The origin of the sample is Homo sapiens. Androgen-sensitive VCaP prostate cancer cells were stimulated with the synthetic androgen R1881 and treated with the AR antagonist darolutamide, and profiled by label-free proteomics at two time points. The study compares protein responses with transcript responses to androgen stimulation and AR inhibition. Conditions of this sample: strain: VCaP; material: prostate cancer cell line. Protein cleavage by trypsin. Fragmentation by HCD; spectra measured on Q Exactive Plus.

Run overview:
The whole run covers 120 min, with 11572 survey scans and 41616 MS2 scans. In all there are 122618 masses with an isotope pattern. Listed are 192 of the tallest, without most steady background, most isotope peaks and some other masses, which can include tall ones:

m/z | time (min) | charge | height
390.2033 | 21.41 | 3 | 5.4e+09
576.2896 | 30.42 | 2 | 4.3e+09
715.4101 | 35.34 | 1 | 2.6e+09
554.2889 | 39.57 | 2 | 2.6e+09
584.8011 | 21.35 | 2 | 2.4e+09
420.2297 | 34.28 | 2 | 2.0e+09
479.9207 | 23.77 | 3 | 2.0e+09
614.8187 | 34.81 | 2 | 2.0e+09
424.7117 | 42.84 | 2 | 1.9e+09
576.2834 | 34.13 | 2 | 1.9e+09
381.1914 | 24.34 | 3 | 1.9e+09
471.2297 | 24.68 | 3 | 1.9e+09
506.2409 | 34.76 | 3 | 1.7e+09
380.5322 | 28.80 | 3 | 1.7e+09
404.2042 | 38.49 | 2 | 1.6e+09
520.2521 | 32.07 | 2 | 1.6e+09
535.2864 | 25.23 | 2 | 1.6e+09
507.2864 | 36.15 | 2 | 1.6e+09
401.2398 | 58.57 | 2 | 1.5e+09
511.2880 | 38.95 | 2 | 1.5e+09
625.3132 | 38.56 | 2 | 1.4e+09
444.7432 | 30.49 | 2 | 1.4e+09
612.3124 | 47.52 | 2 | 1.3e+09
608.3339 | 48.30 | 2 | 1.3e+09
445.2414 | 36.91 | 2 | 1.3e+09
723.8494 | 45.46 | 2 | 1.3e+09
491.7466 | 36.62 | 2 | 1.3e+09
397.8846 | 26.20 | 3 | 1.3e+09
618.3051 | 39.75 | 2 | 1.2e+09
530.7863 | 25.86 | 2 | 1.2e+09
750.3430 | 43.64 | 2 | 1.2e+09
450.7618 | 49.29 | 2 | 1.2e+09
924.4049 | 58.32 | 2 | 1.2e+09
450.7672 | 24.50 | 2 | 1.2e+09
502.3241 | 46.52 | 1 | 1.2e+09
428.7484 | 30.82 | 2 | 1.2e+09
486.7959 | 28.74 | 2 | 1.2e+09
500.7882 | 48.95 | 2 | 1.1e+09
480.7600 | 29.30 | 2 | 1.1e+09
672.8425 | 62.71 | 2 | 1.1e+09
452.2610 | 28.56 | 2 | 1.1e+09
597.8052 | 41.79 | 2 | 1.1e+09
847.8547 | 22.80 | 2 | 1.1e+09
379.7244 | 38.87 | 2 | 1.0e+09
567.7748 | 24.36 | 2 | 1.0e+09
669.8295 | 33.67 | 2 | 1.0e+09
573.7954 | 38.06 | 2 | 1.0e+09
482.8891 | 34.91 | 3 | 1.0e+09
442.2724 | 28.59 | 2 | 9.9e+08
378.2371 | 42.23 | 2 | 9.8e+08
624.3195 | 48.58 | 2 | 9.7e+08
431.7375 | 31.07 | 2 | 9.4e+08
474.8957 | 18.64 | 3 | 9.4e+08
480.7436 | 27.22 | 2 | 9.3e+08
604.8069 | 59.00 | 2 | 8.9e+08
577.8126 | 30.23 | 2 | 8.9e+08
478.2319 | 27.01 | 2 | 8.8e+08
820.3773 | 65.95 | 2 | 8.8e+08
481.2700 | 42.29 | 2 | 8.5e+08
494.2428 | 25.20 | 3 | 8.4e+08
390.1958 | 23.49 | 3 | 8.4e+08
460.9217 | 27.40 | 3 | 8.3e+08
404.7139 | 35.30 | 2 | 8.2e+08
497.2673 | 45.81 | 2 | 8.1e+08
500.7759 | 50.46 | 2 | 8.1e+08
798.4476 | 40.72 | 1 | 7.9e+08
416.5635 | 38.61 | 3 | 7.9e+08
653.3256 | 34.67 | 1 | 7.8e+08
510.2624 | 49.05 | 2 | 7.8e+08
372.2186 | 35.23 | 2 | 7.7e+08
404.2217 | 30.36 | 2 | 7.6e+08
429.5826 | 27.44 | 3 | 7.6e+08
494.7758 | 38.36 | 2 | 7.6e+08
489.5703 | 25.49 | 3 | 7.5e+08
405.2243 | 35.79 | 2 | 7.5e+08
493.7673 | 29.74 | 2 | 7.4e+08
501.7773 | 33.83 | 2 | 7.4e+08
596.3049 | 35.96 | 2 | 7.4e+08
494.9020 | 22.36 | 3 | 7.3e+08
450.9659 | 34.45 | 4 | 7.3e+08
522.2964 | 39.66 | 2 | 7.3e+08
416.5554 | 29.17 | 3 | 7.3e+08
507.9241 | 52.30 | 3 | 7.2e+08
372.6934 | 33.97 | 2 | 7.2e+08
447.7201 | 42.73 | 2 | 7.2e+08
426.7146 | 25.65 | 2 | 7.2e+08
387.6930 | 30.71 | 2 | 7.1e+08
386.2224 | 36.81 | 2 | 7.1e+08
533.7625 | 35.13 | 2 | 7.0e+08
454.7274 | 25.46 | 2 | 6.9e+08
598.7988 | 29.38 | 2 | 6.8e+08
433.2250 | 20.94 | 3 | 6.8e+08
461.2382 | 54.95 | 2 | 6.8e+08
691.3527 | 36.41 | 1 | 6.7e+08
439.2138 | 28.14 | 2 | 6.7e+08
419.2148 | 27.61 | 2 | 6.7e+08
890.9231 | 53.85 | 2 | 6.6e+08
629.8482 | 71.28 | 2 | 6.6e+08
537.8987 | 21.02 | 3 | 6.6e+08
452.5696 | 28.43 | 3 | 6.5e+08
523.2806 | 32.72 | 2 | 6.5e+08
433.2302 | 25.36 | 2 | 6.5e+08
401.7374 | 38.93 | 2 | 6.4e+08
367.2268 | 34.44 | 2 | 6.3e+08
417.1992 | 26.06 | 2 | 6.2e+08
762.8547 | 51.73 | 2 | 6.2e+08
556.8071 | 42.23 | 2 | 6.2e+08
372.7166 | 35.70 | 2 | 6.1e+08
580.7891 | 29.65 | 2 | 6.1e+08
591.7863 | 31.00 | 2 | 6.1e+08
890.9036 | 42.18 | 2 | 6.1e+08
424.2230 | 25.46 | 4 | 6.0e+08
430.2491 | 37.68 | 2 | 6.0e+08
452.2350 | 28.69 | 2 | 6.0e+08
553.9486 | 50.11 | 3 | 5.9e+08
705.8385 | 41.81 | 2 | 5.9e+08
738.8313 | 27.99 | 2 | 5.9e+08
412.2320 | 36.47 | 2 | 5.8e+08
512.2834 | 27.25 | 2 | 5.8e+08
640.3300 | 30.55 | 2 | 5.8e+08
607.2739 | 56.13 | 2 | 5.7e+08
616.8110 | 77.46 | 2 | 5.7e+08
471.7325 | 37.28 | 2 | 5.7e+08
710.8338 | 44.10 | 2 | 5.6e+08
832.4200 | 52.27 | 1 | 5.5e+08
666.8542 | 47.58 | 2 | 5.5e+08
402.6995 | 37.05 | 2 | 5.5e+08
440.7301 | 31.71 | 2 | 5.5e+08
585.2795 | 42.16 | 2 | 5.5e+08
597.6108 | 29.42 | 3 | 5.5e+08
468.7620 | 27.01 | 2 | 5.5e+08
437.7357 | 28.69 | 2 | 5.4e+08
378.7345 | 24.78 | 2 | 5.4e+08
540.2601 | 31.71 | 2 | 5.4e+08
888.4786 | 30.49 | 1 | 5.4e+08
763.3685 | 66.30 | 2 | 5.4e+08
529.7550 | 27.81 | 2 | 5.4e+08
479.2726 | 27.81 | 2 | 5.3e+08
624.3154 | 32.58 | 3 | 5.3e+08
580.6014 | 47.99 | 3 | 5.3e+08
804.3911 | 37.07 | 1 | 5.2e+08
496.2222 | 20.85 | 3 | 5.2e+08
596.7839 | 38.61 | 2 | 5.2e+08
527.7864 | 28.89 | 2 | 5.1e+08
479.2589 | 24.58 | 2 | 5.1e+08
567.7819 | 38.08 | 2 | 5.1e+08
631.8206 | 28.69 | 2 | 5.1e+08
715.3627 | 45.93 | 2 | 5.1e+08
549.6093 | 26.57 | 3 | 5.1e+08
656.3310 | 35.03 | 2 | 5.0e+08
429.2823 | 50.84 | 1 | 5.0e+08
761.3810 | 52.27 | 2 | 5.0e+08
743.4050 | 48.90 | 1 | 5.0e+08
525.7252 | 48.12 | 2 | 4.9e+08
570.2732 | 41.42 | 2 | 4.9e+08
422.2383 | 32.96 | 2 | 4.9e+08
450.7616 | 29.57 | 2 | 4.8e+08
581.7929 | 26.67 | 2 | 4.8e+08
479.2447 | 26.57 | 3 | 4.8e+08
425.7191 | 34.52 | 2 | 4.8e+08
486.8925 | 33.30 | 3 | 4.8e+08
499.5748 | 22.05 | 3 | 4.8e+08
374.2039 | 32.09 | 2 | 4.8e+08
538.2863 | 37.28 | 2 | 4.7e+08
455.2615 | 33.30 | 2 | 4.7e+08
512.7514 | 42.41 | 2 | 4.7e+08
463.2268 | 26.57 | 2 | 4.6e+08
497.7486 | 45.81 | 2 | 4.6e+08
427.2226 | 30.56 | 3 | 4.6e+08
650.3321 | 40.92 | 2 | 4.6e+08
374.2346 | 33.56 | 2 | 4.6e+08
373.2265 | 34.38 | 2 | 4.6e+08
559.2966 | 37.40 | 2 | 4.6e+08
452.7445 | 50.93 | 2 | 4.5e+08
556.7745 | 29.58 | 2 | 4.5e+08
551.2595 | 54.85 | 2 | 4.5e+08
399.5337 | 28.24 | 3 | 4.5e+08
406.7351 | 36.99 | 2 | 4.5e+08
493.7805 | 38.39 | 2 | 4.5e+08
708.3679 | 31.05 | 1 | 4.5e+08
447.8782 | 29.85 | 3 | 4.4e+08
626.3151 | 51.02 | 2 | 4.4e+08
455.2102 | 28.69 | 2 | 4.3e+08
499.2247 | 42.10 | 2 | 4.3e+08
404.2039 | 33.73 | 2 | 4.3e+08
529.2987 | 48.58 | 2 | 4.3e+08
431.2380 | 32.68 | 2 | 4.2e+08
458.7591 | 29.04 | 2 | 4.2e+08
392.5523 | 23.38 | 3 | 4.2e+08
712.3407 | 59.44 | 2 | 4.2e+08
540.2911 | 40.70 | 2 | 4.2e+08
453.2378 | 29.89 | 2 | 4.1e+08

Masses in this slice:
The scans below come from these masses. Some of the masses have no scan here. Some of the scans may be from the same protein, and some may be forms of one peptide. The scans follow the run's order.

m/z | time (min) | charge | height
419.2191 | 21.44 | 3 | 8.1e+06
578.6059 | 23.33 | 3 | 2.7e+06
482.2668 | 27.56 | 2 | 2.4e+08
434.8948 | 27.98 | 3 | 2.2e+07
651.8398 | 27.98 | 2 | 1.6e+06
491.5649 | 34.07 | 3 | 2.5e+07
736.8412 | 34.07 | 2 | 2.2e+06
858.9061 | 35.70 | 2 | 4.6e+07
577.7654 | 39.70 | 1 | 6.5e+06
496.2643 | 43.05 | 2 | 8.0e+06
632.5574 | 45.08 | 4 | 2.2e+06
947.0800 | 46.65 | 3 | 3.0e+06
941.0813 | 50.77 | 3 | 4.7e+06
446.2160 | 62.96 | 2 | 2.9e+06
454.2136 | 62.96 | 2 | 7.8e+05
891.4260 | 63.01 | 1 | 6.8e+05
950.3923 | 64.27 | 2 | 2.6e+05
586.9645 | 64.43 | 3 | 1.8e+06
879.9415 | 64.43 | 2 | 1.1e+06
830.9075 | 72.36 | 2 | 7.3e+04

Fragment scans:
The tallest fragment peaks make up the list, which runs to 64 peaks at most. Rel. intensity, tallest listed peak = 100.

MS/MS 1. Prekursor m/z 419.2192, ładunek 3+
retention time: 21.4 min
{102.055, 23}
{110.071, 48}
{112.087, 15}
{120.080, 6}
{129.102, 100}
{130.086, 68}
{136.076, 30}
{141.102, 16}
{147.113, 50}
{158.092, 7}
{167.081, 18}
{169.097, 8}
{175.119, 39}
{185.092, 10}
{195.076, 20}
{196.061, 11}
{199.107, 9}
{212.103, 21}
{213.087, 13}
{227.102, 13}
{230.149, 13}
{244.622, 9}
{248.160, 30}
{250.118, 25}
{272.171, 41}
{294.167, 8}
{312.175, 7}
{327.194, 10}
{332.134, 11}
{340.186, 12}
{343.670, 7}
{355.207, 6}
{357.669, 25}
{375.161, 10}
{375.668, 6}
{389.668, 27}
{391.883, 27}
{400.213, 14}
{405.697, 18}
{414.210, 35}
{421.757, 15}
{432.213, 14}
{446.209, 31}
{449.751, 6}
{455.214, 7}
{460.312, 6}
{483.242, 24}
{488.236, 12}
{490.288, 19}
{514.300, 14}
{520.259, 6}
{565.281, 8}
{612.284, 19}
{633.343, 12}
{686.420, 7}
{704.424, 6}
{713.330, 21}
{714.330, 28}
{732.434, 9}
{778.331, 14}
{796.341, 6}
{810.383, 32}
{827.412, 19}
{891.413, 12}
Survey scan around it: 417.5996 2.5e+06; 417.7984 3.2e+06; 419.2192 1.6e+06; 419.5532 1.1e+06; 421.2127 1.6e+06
Sequence: EM(ox)HRPELVTK
Est. probability: 99%
Other candidates: none close
Source protein: N-alpha-acetyltransferase 25, NatB auxiliary subunit (NAA25, Q14CX7)
Peak annotations: 147.113 [y1+]; 248.160 [y2+]; 460.312 [y4+]; 421.757 [y7++]; 490.288 [y8++]; 327.194 [y8+++]; 796.341 [b6+]; 455.214 [b7++]; 129.102 [y1-H2O+]; 130.086 [y1-NH3+]; 230.149 [y2-H2O+]; 213.087 [b2-CH4SO+]; 778.331 [b6-H2O+]; 389.668 [b6-H2O++]; 891.413 [b7-H2O+]; 446.209 [b7-H2O++]; 102.055 [a1+]; 340.186 [int PEL]; 520.259 [int HRPE]; 110.071 [immonium H]; 112.087 [immonium R-NH3]
Probably co-isolated: APNYPTEGNHR (3+), giving 169.097 [b2+]; 175.119 [y1+]; 312.175 [y2+]; 483.242 [y4+]; 612.284 [y5+]; 713.330 [y6+]; 810.383 [y7+]

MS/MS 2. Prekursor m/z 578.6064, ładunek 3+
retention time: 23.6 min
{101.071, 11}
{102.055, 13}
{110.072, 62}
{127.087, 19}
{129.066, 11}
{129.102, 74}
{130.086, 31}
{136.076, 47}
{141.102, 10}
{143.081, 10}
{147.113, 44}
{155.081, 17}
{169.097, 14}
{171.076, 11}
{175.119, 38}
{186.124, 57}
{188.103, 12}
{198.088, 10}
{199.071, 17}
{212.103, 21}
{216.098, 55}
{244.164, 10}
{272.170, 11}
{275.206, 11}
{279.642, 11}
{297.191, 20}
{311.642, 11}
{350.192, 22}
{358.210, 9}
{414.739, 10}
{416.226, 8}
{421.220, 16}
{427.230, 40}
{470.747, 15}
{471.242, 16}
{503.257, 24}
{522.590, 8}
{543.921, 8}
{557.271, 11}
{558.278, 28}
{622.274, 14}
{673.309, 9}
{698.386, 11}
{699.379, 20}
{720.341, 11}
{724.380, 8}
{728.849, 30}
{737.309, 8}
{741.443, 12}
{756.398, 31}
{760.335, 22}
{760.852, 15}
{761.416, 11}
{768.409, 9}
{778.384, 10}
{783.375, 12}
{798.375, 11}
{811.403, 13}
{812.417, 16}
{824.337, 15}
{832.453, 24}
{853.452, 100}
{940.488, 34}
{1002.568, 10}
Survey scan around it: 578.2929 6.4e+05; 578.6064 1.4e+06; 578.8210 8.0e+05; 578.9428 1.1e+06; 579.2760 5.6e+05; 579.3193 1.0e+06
Sequence: NVQRPESVSDHM(ox)YR
Est. probability: 99%
Other candidates: none close
Source protein: 5'-deoxynucleotidase HDDC2 (HDDC2, Q7Z4H3)
Peak annotations: 175.119 [y1+]; 622.274 [y4+]; 311.642 [y4++]; 737.309 [y5+]; 824.337 [y6+]; 760.852 [y12++]; 724.380 [b6+]; 811.403 [b7+]; 421.220 [y3-CH4SO+]; 558.278 [y4-CH4SO+]; 279.642 [y4-CH4SO++]; 673.309 [y5-CH4SO+]; 760.335 [y6-CH4SO+]; 728.849 [y12-CH4SO++]; 186.124 [a2+]; 557.271 [parent-CH4SO+++]; 101.071 [immonium Q]; 102.055 [immonium E]; 110.072 [immonium H]; 136.076 [immonium Y]
Probably co-isolated: NTSPGPVSSPGR (2+), giving 216.098 [b2+]; 416.226 [y4+]; 503.257 [y5+]; 699.379 [y7+]; 756.398 [y8+]; 853.452 [y9+]; 940.488 [y10+]

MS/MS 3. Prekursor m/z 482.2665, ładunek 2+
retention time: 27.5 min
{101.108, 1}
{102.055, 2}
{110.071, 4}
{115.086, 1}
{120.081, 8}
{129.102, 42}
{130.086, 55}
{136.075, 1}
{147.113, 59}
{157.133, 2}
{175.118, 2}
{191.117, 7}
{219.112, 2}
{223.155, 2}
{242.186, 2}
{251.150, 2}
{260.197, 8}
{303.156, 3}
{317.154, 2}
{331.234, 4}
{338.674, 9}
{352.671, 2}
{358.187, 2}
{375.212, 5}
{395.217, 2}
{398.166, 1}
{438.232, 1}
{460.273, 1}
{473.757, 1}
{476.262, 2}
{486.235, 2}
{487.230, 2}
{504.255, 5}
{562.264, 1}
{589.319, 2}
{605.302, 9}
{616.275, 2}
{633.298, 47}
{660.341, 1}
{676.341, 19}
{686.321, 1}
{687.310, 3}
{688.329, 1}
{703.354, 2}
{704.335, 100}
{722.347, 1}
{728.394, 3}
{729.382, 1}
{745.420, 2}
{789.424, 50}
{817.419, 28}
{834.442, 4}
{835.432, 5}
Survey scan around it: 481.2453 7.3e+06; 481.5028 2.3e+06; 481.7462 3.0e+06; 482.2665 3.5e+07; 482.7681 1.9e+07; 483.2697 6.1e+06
Sequence: AFREEAIK
Est. probability: 99%
Other candidates: none close
Source protein: X-ray repair cross-complementing protein 5 (XRCC5, P13010)
Peak annotations: 147.113 [y1+]; 260.197 [y2+]; 331.234 [y3+]; 460.273 [y4+]; 589.319 [y5+]; 745.420 [y6+]; 219.112 [b2+]; 375.212 [b3+]; 504.255 [b4+]; 633.298 [b5+]; 317.154 [b5++]; 704.335 [b6+]; 352.671 [b6++]; 817.419 [b7+]; 129.102 [y1-H2O+]; 130.086 [y1-NH3+]; 242.186 [y2-H2O+]; 728.394 [y6-NH3+]; 438.232 [y7-NH3++]; 358.187 [b3-NH3+]; 487.230 [b4-NH3+]; 616.275 [b5-NH3+]; 686.321 [b6-H2O+]; 687.310 [b6-NH3+]; 191.117 [a2+]; 476.262 [a4+]; 605.302 [a5+]; 676.341 [a6+]; 789.424 [a7+]; 473.757 [parent-NH3++]; 562.264 [int FREE]; 101.108 [immonium K]; 102.055 [immonium E]; 120.081 [immonium F]

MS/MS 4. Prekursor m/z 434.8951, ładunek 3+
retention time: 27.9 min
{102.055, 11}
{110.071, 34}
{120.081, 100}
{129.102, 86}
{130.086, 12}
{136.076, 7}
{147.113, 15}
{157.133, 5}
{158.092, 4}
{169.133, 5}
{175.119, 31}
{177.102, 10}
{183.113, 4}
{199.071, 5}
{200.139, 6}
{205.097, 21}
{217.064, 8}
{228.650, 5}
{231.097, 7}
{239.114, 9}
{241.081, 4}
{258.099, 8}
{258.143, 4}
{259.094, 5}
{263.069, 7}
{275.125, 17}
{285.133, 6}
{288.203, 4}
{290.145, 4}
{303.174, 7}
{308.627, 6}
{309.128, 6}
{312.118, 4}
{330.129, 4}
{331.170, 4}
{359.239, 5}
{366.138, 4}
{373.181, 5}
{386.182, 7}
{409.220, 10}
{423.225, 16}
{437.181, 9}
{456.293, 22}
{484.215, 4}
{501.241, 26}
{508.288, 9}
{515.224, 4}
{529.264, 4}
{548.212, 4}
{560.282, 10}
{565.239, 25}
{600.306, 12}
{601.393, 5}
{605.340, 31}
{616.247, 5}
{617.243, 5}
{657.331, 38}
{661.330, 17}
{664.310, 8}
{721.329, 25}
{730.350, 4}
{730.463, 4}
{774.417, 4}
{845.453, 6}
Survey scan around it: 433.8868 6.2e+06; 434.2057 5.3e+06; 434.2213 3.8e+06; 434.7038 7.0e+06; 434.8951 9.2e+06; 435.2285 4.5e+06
Sequence: AKEEAITHFEK
Est. probability: 99%
Other candidates: none close
Source protein: E3 ubiquitin-protein ligase TRIM36 (TRIM36, Q9NQ86)
Peak annotations: 147.113 [y1+]; 423.225 [y3+]; 560.282 [y4+]; 661.330 [y5+]; 331.170 [y5++]; 774.417 [y6+]; 845.453 [y7+]; 200.139 [b2+]; 529.264 [b5+]; 129.102 [y1-H2O+]; 130.086 [y1-NH3+]; 258.143 [y2-H2O+]; 183.113 [b2-NH3+]; 312.118 [int EEA-H2O]; 330.129 [int EEA]; 386.182 [int THF]; 515.224 [int THFE]; 102.055 [immonium E]; 110.071 [immonium H]; 120.081 [immonium F]

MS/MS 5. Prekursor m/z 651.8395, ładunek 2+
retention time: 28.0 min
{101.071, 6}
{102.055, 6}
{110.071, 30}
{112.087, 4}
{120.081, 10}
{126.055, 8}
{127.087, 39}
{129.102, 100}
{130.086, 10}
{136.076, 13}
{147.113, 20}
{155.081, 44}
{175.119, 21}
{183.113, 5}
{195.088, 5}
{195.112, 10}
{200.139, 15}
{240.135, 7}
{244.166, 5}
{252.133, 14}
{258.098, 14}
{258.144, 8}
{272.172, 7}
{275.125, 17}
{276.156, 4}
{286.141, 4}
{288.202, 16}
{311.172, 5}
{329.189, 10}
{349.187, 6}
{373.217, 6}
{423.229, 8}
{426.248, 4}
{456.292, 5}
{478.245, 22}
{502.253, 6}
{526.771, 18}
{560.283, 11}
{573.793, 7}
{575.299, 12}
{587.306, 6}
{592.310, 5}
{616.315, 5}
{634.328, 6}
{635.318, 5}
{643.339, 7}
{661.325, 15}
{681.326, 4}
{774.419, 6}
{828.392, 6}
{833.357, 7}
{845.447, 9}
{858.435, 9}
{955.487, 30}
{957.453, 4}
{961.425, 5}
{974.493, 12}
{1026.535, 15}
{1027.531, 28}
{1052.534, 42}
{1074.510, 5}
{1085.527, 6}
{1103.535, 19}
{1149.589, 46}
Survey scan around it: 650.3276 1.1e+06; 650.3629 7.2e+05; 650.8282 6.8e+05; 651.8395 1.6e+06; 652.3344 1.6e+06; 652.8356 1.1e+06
Same neutral mass as scan 4, in a different charge state and at about the same time. Recurring here: that scan's b2+, y1+, y3+, y4+, y5+, y6+ and y7+.
Sequence: AKEEAITHFEK
Est. probability: 99%
Other candidates: none close
Source protein: E3 ubiquitin-protein ligase TRIM36 (TRIM36, Q9NQ86)
Peak annotations: 147.113 [y1+]; 276.156 [y2+]; 423.229 [y3+]; 560.283 [y4+]; 661.325 [y5+]; 774.419 [y6+]; 845.447 [y7+]; 974.493 [y8+]; 1103.535 [y9+]; 616.315 [y10++]; 200.139 [b2+]; 1027.531 [b9+]; 129.102 [y1-H2O+]; 130.086 [y1-NH3+]; 258.144 [y2-H2O+]; 957.453 [y8-NH3+]; 1085.527 [y9-H2O+]; 183.113 [b2-NH3+]; 311.172 [b3-H2O+]; 102.055 [immonium E]; 110.071 [immonium H]; 120.081 [immonium F]
Probably co-isolated: GPPPPPTASEPTR (2+), giving 155.081 [b2+]; 175.119 [y1+]; 252.133 [b3+]; 349.187 [b4+]; 373.217 [y3+]; 858.435 [y8+]; 955.487 [y9+]; 1052.534 [y10+]; 1149.589 [y11+]

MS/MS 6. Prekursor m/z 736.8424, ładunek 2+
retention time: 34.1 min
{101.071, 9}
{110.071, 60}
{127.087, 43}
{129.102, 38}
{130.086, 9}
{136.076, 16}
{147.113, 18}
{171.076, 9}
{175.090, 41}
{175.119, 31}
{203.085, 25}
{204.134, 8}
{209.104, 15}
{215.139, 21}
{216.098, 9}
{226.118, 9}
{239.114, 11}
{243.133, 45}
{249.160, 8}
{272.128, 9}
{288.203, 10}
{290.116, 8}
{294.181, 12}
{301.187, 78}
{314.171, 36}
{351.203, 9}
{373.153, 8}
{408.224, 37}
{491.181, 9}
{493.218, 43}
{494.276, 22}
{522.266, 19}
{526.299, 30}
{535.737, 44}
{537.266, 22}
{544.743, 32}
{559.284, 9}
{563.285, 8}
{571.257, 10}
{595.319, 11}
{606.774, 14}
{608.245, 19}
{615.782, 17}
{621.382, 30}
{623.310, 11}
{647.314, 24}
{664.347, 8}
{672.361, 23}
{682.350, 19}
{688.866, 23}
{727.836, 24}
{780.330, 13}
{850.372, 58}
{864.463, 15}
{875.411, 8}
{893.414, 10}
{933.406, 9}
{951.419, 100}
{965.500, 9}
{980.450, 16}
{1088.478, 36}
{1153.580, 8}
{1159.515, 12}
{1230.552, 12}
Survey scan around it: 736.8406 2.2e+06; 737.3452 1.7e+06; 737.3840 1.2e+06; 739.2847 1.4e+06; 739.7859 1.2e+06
Sequence: LEAAHTLEDC(cam)ASR
Est. probability: 99%
Other candidates: none close
Source protein: Kinesin light chain 2 (KLC2, Q9H0B6)
Peak annotations: 175.119 [y1+]; 493.218 [y4+]; 608.245 [y5+]; 850.372 [y7+]; 951.419 [y8+]; 1088.478 [y9+]; 544.743 [y9++]; 1159.515 [y10+]; 1230.552 [y11+]; 615.782 [y11++]; 243.133 [b2+]; 314.171 [b3+]; 522.266 [b5+]; 623.310 [b6+]; 933.406 [y8-H2O+]; 535.737 [y9-H2O++]; 571.257 [y10-H2O++]; 606.774 [y11-H2O++]; 215.139 [a2+]; 494.276 [a5+]; 595.319 [a6+]; 727.836 [parent-H2O++]; 209.104 [int AH]; 239.114 [int HT]; 110.071 [immonium H]

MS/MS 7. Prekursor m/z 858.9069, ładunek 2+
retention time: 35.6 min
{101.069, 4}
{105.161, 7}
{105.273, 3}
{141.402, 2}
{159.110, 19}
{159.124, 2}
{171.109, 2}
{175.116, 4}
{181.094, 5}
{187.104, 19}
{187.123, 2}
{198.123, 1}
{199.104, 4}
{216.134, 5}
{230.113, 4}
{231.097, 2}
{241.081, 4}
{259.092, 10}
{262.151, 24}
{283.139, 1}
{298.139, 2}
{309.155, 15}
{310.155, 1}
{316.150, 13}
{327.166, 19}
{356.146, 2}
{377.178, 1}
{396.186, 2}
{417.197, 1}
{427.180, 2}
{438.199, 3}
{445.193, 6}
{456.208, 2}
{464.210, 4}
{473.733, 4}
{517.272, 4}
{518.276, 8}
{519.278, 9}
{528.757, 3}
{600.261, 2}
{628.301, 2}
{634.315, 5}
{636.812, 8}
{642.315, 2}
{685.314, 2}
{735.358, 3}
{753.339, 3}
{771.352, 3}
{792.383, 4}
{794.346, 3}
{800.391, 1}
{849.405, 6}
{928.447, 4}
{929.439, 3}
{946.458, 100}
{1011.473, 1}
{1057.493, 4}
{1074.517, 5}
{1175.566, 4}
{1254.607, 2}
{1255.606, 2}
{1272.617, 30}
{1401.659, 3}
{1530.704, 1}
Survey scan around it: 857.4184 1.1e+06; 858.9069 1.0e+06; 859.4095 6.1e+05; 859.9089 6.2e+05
Sequence: SVEEPTQPGGTGLSDSR
Est. probability: 99%
Other candidates: none close
Source protein: Kinesin light chain 2 (KLC2, Q9H0B6)
Peak annotations: 262.151 [y2+]; 377.178 [y3+]; 464.210 [y4+]; 634.315 [y6+]; 735.358 [y7+]; 792.383 [y8+]; 849.405 [y9+]; 946.458 [y10+]; 473.733 [y10++]; 1074.517 [y11+]; 1175.566 [y12+]; 1272.617 [y13+]; 636.812 [y13++]; 1401.659 [y14+]; 1530.704 [y15+]; 316.150 [b3+]; 445.193 [b4+]; 771.352 [b7+]; 928.447 [y10-H2O+]; 929.439 [y10-NH3+]; 1057.493 [y11-NH3+]; 528.757 [y11-H2O++]; 1254.607 [y13-H2O+]; 628.301 [y13-NH3++]; 298.139 [b3-H2O+]; 427.180 [b4-H2O+]; 753.339 [b7-H2O+]; 417.197 [a4+]; 230.113 [int TQ]; 231.097 [int EE-CO]; 241.081 [int EE-H2O]; 259.092 [int EE]; 283.139 [int QPG]; 309.155 [int PTQ-H2O]; 327.166 [int PTQ]; 356.146 [int EEP]; 456.208 [int EPTQ]; 1255.606 [y13-H2O+ iso1]

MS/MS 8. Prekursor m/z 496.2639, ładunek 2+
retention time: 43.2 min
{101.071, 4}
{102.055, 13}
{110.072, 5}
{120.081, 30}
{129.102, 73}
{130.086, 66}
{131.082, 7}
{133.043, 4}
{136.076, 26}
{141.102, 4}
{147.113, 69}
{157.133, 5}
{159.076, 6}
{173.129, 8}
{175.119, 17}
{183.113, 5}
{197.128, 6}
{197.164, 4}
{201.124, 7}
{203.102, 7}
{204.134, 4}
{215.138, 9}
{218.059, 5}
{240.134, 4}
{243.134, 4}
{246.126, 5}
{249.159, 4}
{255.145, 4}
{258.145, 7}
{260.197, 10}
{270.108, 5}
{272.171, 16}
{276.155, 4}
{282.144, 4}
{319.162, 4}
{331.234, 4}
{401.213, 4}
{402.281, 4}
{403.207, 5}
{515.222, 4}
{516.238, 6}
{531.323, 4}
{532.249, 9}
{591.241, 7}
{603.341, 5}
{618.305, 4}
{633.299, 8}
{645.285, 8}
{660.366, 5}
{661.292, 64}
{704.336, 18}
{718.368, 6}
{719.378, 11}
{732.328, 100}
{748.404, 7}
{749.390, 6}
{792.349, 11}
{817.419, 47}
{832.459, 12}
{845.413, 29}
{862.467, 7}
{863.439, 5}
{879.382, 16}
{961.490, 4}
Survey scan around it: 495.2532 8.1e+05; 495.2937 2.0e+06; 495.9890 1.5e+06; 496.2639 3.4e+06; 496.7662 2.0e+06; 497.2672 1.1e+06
Against scan 3, this peptide measures about 27.99 Da heavier. Shared peaks include scan 3's y1+, y2+ and y3+. Shifted by that mass: scan 3's b3+ to 403.207, b4+ to 532.249, b5+ to 661.292, b6+ to 732.328, b7+ to 845.413.
Sequence: (fo)-AFREEAIK
Est. probability: 80%
Other candidates: none close
Source protein: X-ray repair cross-complementing protein 5 (XRCC5, P13010), if the peptide is right
Peak annotations: 147.113 [y1+]; 260.197 [y2+]; 331.234 [y3+]; 403.207 [b3+]; 532.249 [b4+]; 661.292 [b5+]; 732.328 [b6+]; 845.413 [b7+]; 129.102 [y1-H2O+]; 130.086 [y1-NH3+]; 515.222 [b4-NH3+]; 633.299 [a5+]; 704.336 [a6+]; 817.419 [a7+]; 102.055 [immonium E]; 120.081 [immonium F]

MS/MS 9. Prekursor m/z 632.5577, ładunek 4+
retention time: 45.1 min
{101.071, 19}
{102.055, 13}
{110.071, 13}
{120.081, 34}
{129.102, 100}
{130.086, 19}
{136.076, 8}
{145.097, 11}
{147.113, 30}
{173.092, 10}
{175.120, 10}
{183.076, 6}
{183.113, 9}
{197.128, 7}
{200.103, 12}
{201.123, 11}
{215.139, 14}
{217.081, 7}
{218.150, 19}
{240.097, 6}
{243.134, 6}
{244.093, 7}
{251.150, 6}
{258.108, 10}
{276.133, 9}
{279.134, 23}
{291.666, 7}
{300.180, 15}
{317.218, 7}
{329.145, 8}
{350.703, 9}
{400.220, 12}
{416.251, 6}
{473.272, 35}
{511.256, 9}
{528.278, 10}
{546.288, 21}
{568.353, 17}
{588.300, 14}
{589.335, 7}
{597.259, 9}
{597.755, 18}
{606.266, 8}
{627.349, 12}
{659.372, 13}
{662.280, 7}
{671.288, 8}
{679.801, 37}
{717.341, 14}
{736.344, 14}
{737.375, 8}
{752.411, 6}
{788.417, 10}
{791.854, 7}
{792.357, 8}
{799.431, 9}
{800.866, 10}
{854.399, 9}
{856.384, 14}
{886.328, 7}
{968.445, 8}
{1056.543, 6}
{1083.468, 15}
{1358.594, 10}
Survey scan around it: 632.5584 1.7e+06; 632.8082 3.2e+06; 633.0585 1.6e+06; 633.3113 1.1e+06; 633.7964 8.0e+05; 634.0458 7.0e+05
Sequence: (fo)-KKDQVTAQEIFQDNHEDGPTAK
Est. probability: 70%
Other candidates: K(fo)KDQVTAQEIFQDNHEDGPTAK (10%); KK(fo)DQVTAQEIFQDNHEDGPTAK (10%)
The site of the modification is ambiguous.
Source protein: X-ray repair cross-complementing protein 5 (XRCC5, P13010)
Peak annotations (best match): 147.113 [y1+]; 218.150 [y2+]; 416.251 [y4+]; 473.272 [y5+]; 588.300 [y6+]; 717.341 [y7+]; 854.399 [y8+]; 968.445 [y9+]; 1083.468 [y10+]; 606.266 [y11++]; 1358.594 [y12+]; 679.801 [y12++]; 736.344 [y13++]; 800.866 [y14++]; 400.220 [b3+]; 528.278 [b4+]; 627.349 [b5+]; 799.431 [b7+]; 1056.543 [b9+]; 130.086 [y1-NH3+]; 201.123 [y2-NH3+]; 597.259 [y11-H2O++]; 597.755 [y11-NH3++]; 671.288 [y12-NH3++]; 791.854 [y14-H2O++]; 792.357 [y14-NH3++]; 856.384 [y15-NH3++]; 511.256 [b4-NH3+]; 129.102 [a1+]; 145.097 [int TA-CO]; 173.092 [int TA]; 200.103 [int AQ]; 215.139 [int EI-CO]; 240.097 [int QE-H2O]; 243.134 [int EI]; 244.093 [int DQ]; 258.108 [int QE]; 276.133 [int FQ]; 329.145 [int AQE]; 101.071 [immonium Q]; 102.055 [immonium E]; 110.071 [immonium H]; 120.081 [immonium F]

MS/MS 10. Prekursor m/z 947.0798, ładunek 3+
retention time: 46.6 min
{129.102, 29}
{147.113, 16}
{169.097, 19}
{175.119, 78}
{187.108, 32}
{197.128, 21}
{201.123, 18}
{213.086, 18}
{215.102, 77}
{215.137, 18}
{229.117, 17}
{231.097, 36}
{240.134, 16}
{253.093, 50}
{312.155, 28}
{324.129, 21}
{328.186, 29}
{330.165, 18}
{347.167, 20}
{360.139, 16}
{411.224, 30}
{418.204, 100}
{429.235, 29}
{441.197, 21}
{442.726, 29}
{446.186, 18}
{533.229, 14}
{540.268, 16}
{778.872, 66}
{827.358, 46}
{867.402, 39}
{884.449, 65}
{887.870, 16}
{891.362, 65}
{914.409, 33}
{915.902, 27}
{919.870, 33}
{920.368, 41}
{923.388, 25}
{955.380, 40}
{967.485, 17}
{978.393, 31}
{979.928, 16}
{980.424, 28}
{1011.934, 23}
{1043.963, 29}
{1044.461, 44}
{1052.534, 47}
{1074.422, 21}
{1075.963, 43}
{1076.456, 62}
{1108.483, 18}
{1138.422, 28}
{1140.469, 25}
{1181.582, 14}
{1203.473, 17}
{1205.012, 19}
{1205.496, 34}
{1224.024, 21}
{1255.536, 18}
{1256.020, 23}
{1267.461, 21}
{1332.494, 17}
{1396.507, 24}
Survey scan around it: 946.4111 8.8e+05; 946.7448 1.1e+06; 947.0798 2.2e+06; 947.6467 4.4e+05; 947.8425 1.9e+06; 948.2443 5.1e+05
Sequence: VDLTEEGALAGQEKEEC(cam)SPNM(ox)DAGDR isolated at M+2
Est. probability: 99%
Other candidates: none close
Source protein: Ras-related protein Rab-20 (RAB20, Q9NX57)
Peak annotations: 175.119 [y1+]; 347.167 [y3+]; 418.204 [y4+]; 533.229 [y5+]; 891.362 [y8+]; 446.186 [y8++]; 978.393 [y9+]; 1138.422 [y10+]; 1267.461 [y11+]; 1396.507 [y12+]; 919.870 [y16++]; 955.380 [y17++]; 1011.934 [y18++]; 1075.963 [y20++]; 1140.469 [y21++]; 1205.012 [y22++]; 1255.536 [y23++]; 215.102 [b2+]; 328.186 [b3+]; 429.235 [b4+]; 827.358 [y8-CH4SO+]; 1074.422 [y10-CH4SO+]; 1203.473 [y11-CH4SO+]; 887.870 [y16-CH4SO++]; 923.388 [y17-CH4SO++]; 979.928 [y18-CH4SO++]; 1043.963 [y20-CH4SO++]; 1108.483 [y21-CH4SO++]; 411.224 [b4-H2O+]; 540.268 [b5-H2O+]; 187.108 [a2+]; 197.128 [int LT-H2O]; 201.123 [int DL-CO]; 213.086 [int TE-H2O]; 215.137 [int LT]; 229.117 [int DL]; 231.097 [int TE]; 312.155 [int DLT-H2O]; 330.165 [int DLT]; 360.139 [int TEE]; 920.368 [y16++ iso1]; 980.424 [y18-CH4SO++ iso1]; 1044.461 [y20-CH4SO++ iso1]; 1076.456 [y20++ iso1]

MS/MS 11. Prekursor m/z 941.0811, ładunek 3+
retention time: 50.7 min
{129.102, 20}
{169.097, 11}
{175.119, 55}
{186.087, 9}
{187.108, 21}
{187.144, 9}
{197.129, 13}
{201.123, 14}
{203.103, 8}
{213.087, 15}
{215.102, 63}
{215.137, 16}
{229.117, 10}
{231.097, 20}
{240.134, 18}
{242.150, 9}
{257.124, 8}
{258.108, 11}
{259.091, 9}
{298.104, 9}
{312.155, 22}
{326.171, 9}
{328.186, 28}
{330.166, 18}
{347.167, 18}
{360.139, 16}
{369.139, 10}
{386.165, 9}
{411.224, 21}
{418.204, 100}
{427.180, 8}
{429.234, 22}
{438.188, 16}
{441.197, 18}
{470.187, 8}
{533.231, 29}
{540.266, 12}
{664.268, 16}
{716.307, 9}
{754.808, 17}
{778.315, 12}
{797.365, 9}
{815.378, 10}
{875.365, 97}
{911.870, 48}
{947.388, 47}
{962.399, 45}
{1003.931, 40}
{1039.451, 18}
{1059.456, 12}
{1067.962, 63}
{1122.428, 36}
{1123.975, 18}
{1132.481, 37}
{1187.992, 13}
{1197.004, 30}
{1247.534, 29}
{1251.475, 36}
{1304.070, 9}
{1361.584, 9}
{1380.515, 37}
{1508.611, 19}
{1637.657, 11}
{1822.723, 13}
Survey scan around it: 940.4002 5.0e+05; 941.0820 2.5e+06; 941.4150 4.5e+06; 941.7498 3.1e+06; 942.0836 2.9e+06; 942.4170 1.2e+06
Sequence: VDLTEEGALAGQEKEEC(cam)SPNMDAGDR
Est. probability: 99%
Other candidates: none close
Source protein: Ras-related protein Rab-20 (RAB20, Q9NX57)
Peak annotations: 175.119 [y1+]; 347.167 [y3+]; 418.204 [y4+]; 533.231 [y5+]; 664.268 [y6+]; 778.315 [y7+]; 875.365 [y8+]; 438.188 [y8++]; 962.399 [y9+]; 1122.428 [y10+]; 1251.475 [y11+]; 1380.515 [y12+]; 1508.611 [y13+]; 754.808 [y13++]; 1637.657 [y14+]; 1822.723 [y16+]; 911.870 [y16++]; 947.388 [y17++]; 1003.931 [y18++]; 1039.451 [y19++]; 1067.962 [y20++]; 1132.481 [y21++]; 1197.004 [y22++]; 1247.534 [y23++]; 1304.070 [y24++]; 1361.584 [y25++]; 215.102 [b2+]; 328.186 [b3+]; 429.234 [b4+]; 815.378 [b8+]; 1123.975 [y21-NH3++]; 1187.992 [y22-H2O++]; 411.224 [b4-H2O+]; 540.266 [b5-H2O+]; 797.365 [b8-H2O+]; 187.108 [a2+]; 186.087 [int GQ]; 187.144 [int LT-CO]; 197.129 [int LT-H2O]; 201.123 [int DL-CO]; 203.103 [int TE-CO]; 213.087 [int TE-H2O]; 215.137 [int LT]; 229.117 [int DL]; 231.097 [int TE]; 242.150 [int GAL]; 257.124 [int AGQ]; 258.108 [int QE]; 259.091 [int EE]; 312.155 [int DLT-H2O]; 330.166 [int DLT]; 360.139 [int TEE]; 386.165 [int AGQE]

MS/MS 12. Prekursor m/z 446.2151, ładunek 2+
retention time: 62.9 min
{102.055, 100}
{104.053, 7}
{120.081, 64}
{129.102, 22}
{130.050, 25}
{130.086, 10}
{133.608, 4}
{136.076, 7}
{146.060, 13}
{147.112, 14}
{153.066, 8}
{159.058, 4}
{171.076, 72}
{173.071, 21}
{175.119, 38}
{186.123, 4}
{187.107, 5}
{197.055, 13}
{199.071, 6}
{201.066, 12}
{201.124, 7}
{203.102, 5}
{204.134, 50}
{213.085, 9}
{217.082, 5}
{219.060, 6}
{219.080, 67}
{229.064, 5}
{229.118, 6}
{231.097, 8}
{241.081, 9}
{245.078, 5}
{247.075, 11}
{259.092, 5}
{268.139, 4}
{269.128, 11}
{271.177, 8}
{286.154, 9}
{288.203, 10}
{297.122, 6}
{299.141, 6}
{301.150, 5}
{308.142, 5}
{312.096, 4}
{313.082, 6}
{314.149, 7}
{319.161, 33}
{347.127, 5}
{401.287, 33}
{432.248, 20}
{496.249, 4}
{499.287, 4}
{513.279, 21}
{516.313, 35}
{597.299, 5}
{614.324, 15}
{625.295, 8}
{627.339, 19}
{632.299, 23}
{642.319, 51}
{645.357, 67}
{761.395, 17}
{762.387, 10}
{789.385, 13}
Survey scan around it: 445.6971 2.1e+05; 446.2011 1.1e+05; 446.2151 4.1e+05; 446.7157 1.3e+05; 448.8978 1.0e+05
Sequence: DMEDLLR
Est. probability: 98%
Other candidates: none close
Source protein: Rho guanine nucleotide exchange factor 1 (ARHGEF1, Q92888)
Peak annotations: 175.119 [y1+]; 288.203 [y2+]; 401.287 [y3+]; 516.313 [y4+]; 645.357 [y5+]; 247.075 [b2+]; 271.177 [y2-NH3+]; 499.287 [y4-NH3+]; 627.339 [y5-H2O+]; 229.064 [b2-H2O+]; 219.080 [a2+]; 102.055 [immonium E]; 104.053 [immonium M]

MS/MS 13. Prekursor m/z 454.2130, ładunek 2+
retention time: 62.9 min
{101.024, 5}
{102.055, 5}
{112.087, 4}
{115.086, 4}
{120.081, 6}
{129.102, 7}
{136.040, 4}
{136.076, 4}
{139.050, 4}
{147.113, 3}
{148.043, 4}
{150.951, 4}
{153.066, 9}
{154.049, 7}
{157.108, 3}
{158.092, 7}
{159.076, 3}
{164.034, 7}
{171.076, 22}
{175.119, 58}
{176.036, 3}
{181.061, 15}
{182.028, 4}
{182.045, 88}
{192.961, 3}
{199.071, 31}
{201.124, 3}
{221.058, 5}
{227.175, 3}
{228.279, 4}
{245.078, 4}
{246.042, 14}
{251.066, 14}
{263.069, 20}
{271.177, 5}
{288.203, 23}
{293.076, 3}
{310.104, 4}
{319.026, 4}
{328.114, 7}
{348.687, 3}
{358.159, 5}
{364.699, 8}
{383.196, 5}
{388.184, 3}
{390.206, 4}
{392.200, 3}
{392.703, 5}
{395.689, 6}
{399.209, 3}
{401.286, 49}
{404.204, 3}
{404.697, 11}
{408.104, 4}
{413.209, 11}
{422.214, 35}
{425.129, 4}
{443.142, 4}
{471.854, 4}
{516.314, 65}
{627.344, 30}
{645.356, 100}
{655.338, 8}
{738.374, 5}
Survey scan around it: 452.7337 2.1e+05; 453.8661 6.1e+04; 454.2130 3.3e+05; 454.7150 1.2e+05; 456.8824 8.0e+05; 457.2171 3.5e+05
Compared with scan 12, this peptide measures about 16.00 Da heavier. The peaks in common include scan 12's y1+, y2+, y3+, y4+ and y5+. Shifted by that mass: that scan's b2+ to 263.069.
Sequence: DM(ox)EDLLR
Est. probability: 99%
Other candidates: none close
Source protein: Rho guanine nucleotide exchange factor 1 (ARHGEF1, Q92888)
Peak annotations: 175.119 [y1+]; 288.203 [y2+]; 401.286 [y3+]; 516.314 [y4+]; 645.356 [y5+]; 263.069 [b2+]; 157.108 [y1-H2O+]; 158.092 [y1-NH3+]; 271.177 [y2-NH3+]; 627.344 [y5-H2O+]; 388.184 [y6-NH3++]; 199.071 [b2-CH4SO+]; 328.114 [b3-CH4SO+]; 443.142 [b4-CH4SO+]; 422.214 [parent-CH4SO++]; 227.175 [int LL]; 245.078 [int ED]; 358.159 [int EDL]; 102.055 [immonium E]; 112.087 [immonium R-NH3]

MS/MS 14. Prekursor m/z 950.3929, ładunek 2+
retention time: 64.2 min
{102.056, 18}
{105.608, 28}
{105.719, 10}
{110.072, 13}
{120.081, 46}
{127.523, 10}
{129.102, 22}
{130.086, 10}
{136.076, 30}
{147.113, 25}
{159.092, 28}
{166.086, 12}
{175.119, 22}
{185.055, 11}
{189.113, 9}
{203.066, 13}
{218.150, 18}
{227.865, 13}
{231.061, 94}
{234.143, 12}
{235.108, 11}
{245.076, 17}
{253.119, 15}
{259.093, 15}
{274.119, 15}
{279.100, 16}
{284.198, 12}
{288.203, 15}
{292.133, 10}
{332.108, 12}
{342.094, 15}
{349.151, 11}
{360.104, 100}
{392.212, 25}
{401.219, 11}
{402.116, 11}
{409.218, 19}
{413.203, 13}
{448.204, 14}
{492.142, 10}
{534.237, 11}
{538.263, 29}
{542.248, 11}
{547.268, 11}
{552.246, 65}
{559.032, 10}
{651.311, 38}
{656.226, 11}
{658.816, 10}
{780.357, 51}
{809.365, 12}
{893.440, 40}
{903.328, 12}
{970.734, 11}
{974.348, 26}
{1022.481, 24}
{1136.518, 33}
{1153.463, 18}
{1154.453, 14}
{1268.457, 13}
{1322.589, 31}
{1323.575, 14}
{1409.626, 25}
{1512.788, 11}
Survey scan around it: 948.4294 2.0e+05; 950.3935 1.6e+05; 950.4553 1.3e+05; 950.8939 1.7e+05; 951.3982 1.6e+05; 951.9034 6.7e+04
Sequence: DDEMSWNEIEVC(cam)GTSK
Est. probability: 99%
Other candidates: none close
Source protein: E3 ubiquitin-protein ligase TRIM36 (TRIM36, Q9NQ86)
Peak annotations: 147.113 [y1+]; 234.143 [y2+]; 392.212 [y4+]; 552.246 [y5+]; 651.311 [y6+]; 780.357 [y7+]; 893.440 [y8+]; 1022.481 [y9+]; 1136.518 [y10+]; 1322.589 [y11+]; 1409.626 [y12+]; 231.061 [b2+]; 360.104 [b3+]; 129.102 [y1-H2O+]; 130.086 [y1-NH3+]; 534.237 [y5-H2O+]; 342.094 [b3-H2O+]; 203.066 [a2+]; 332.108 [a3+]; 245.076 [int DE]; 274.119 [int SW]; 102.056 [immonium E]; 159.092 [immonium W]

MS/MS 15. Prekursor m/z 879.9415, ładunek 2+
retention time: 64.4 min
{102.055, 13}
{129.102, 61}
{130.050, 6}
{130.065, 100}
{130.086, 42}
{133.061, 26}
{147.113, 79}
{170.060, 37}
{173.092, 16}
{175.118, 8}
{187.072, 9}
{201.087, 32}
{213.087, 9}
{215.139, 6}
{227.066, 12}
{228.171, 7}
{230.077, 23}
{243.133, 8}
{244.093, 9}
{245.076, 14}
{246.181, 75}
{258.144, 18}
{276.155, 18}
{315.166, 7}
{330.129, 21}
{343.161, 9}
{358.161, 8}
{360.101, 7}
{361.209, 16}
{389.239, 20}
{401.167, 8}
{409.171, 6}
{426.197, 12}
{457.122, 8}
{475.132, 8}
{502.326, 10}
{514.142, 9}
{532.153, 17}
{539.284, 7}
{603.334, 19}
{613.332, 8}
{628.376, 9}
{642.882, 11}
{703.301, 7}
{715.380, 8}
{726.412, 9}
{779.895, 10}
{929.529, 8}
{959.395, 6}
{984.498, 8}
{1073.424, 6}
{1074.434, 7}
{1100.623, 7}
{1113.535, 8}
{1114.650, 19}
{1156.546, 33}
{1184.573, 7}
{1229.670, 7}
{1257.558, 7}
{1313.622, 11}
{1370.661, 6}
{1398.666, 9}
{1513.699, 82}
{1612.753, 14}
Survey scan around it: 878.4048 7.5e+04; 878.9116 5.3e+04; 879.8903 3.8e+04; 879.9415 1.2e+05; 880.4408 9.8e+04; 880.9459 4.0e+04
Sequence: AEEAEELRLDLEDVK
Est. probability: 99%
Other candidates: none close
Source protein: TATA element modulatory factor (TMF1, P82094)
Peak annotations: 147.113 [y1+]; 246.181 [y2+]; 361.209 [y3+]; 603.334 [y5+]; 1100.623 [y9+]; 1229.670 [y10+]; 715.380 [y12++]; 779.895 [y13++]; 201.087 [b2+]; 330.129 [b3+]; 401.167 [b4+]; 1156.546 [b10+]; 1398.666 [b12+]; 1513.699 [b13+]; 129.102 [y1-H2O+]; 130.086 [y1-NH3+]; 228.171 [y2-H2O+]; 173.092 [a2+]; 215.139 [int EL-CO]; 227.066 [int ED-H2O]; 243.133 [int EL]; 245.076 [int ED]; 358.161 [int DLE]; 102.055 [immonium E]

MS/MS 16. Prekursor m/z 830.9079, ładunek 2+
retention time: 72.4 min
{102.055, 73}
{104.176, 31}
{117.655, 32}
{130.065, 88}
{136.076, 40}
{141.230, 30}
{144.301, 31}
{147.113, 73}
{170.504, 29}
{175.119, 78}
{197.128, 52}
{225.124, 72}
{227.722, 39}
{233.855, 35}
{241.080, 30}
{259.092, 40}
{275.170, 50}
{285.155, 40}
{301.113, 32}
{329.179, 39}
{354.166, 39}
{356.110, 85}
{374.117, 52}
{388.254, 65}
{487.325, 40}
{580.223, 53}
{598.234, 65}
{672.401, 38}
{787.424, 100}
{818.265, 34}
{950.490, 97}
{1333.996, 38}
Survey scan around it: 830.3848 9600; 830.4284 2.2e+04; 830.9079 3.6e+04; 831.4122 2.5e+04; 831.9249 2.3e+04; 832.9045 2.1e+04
Sequence: (pyro)-QLEEDLYDGQVLQK
Est. probability: 99%
Other candidates: none close
Source protein: Beta-parvin (PARVB, Q9HBI1)
Peak annotations: 147.113 [y1+]; 275.170 [y2+]; 388.254 [y3+]; 487.325 [y4+]; 672.401 [y6+]; 787.424 [y7+]; 950.490 [y8+]; 225.124 [b2+]; 354.166 [b3+]; 598.234 [b5+]; 580.223 [b5-H2O+]; 197.128 [a2+]; 241.080 [int EE-H2O]; 259.092 [int EE]; 285.155 [int GQV]; 301.113 [int DGQ]; 356.110 [int EED-H2O]; 374.117 [int EED]; 102.055 [immonium E]; 136.076 [immonium Y]

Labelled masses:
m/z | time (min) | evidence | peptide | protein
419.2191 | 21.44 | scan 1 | EM(ox)HRPELVTK | NAA25
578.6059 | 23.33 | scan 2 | NVQRPESVSDHM(ox)YR | HDDC2
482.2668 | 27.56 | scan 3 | AFREEAIK | XRCC5
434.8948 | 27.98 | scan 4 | AKEEAITHFEK | TRIM36
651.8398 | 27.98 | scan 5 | AKEEAITHFEK | TRIM36
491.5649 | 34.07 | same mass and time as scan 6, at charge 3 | LEAAHTLEDC(cam)ASR | KLC2
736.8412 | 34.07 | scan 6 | LEAAHTLEDC(cam)ASR | KLC2
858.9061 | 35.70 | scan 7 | SVEEPTQPGGTGLSDSR | KLC2
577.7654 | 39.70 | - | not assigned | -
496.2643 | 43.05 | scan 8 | (fo)-AFREEAIK (uncertain) | XRCC5, if the peptide is right
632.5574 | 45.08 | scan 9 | (fo)-KKDQVTAQEIFQDNHEDGPTAK (site uncertain) | XRCC5
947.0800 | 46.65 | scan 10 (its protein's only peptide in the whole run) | VDLTEEGALAGQEKEEC(cam)SPNM(ox)DAGDR isolated at M+2 | RAB20 (rests on one peptide)
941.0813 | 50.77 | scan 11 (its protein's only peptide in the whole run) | VDLTEEGALAGQEKEEC(cam)SPNMDAGDR | RAB20 (rests on one peptide)
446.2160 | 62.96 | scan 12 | DMEDLLR | ARHGEF1
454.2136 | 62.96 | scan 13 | DM(ox)EDLLR | ARHGEF1
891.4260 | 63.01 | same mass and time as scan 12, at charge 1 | DMEDLLR | ARHGEF1
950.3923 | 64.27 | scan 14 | DDEMSWNEIEVC(cam)GTSK | TRIM36
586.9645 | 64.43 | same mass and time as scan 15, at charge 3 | AEEAEELRLDLEDVK | TMF1
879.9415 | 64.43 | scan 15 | AEEAEELRLDLEDVK | TMF1
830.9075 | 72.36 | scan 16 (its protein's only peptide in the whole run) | (pyro)-QLEEDLYDGQVLQK | PARVB (rests on one peptide)

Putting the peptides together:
- Scans 3 and 9: 2 peptides of X-ray repair cross-complementing protein 5 (XRCC5, P13010). These scans cover residues 544-565 and 641-648 of its 732 residues. Scan 8 may belong here too.
- Scans 4, 5 and 14: 2 peptides of E3 ubiquitin-protein ligase TRIM36 (TRIM36, Q9NQ86). These scans cover residues 295-305 and 458-473 of its 728 residues.
- Scans 6 and 7: 2 peptides of Kinesin light chain 2 (KLC2, Q9H0B6). These scans cover residues 465-477 and 589-605 of its 622 residues.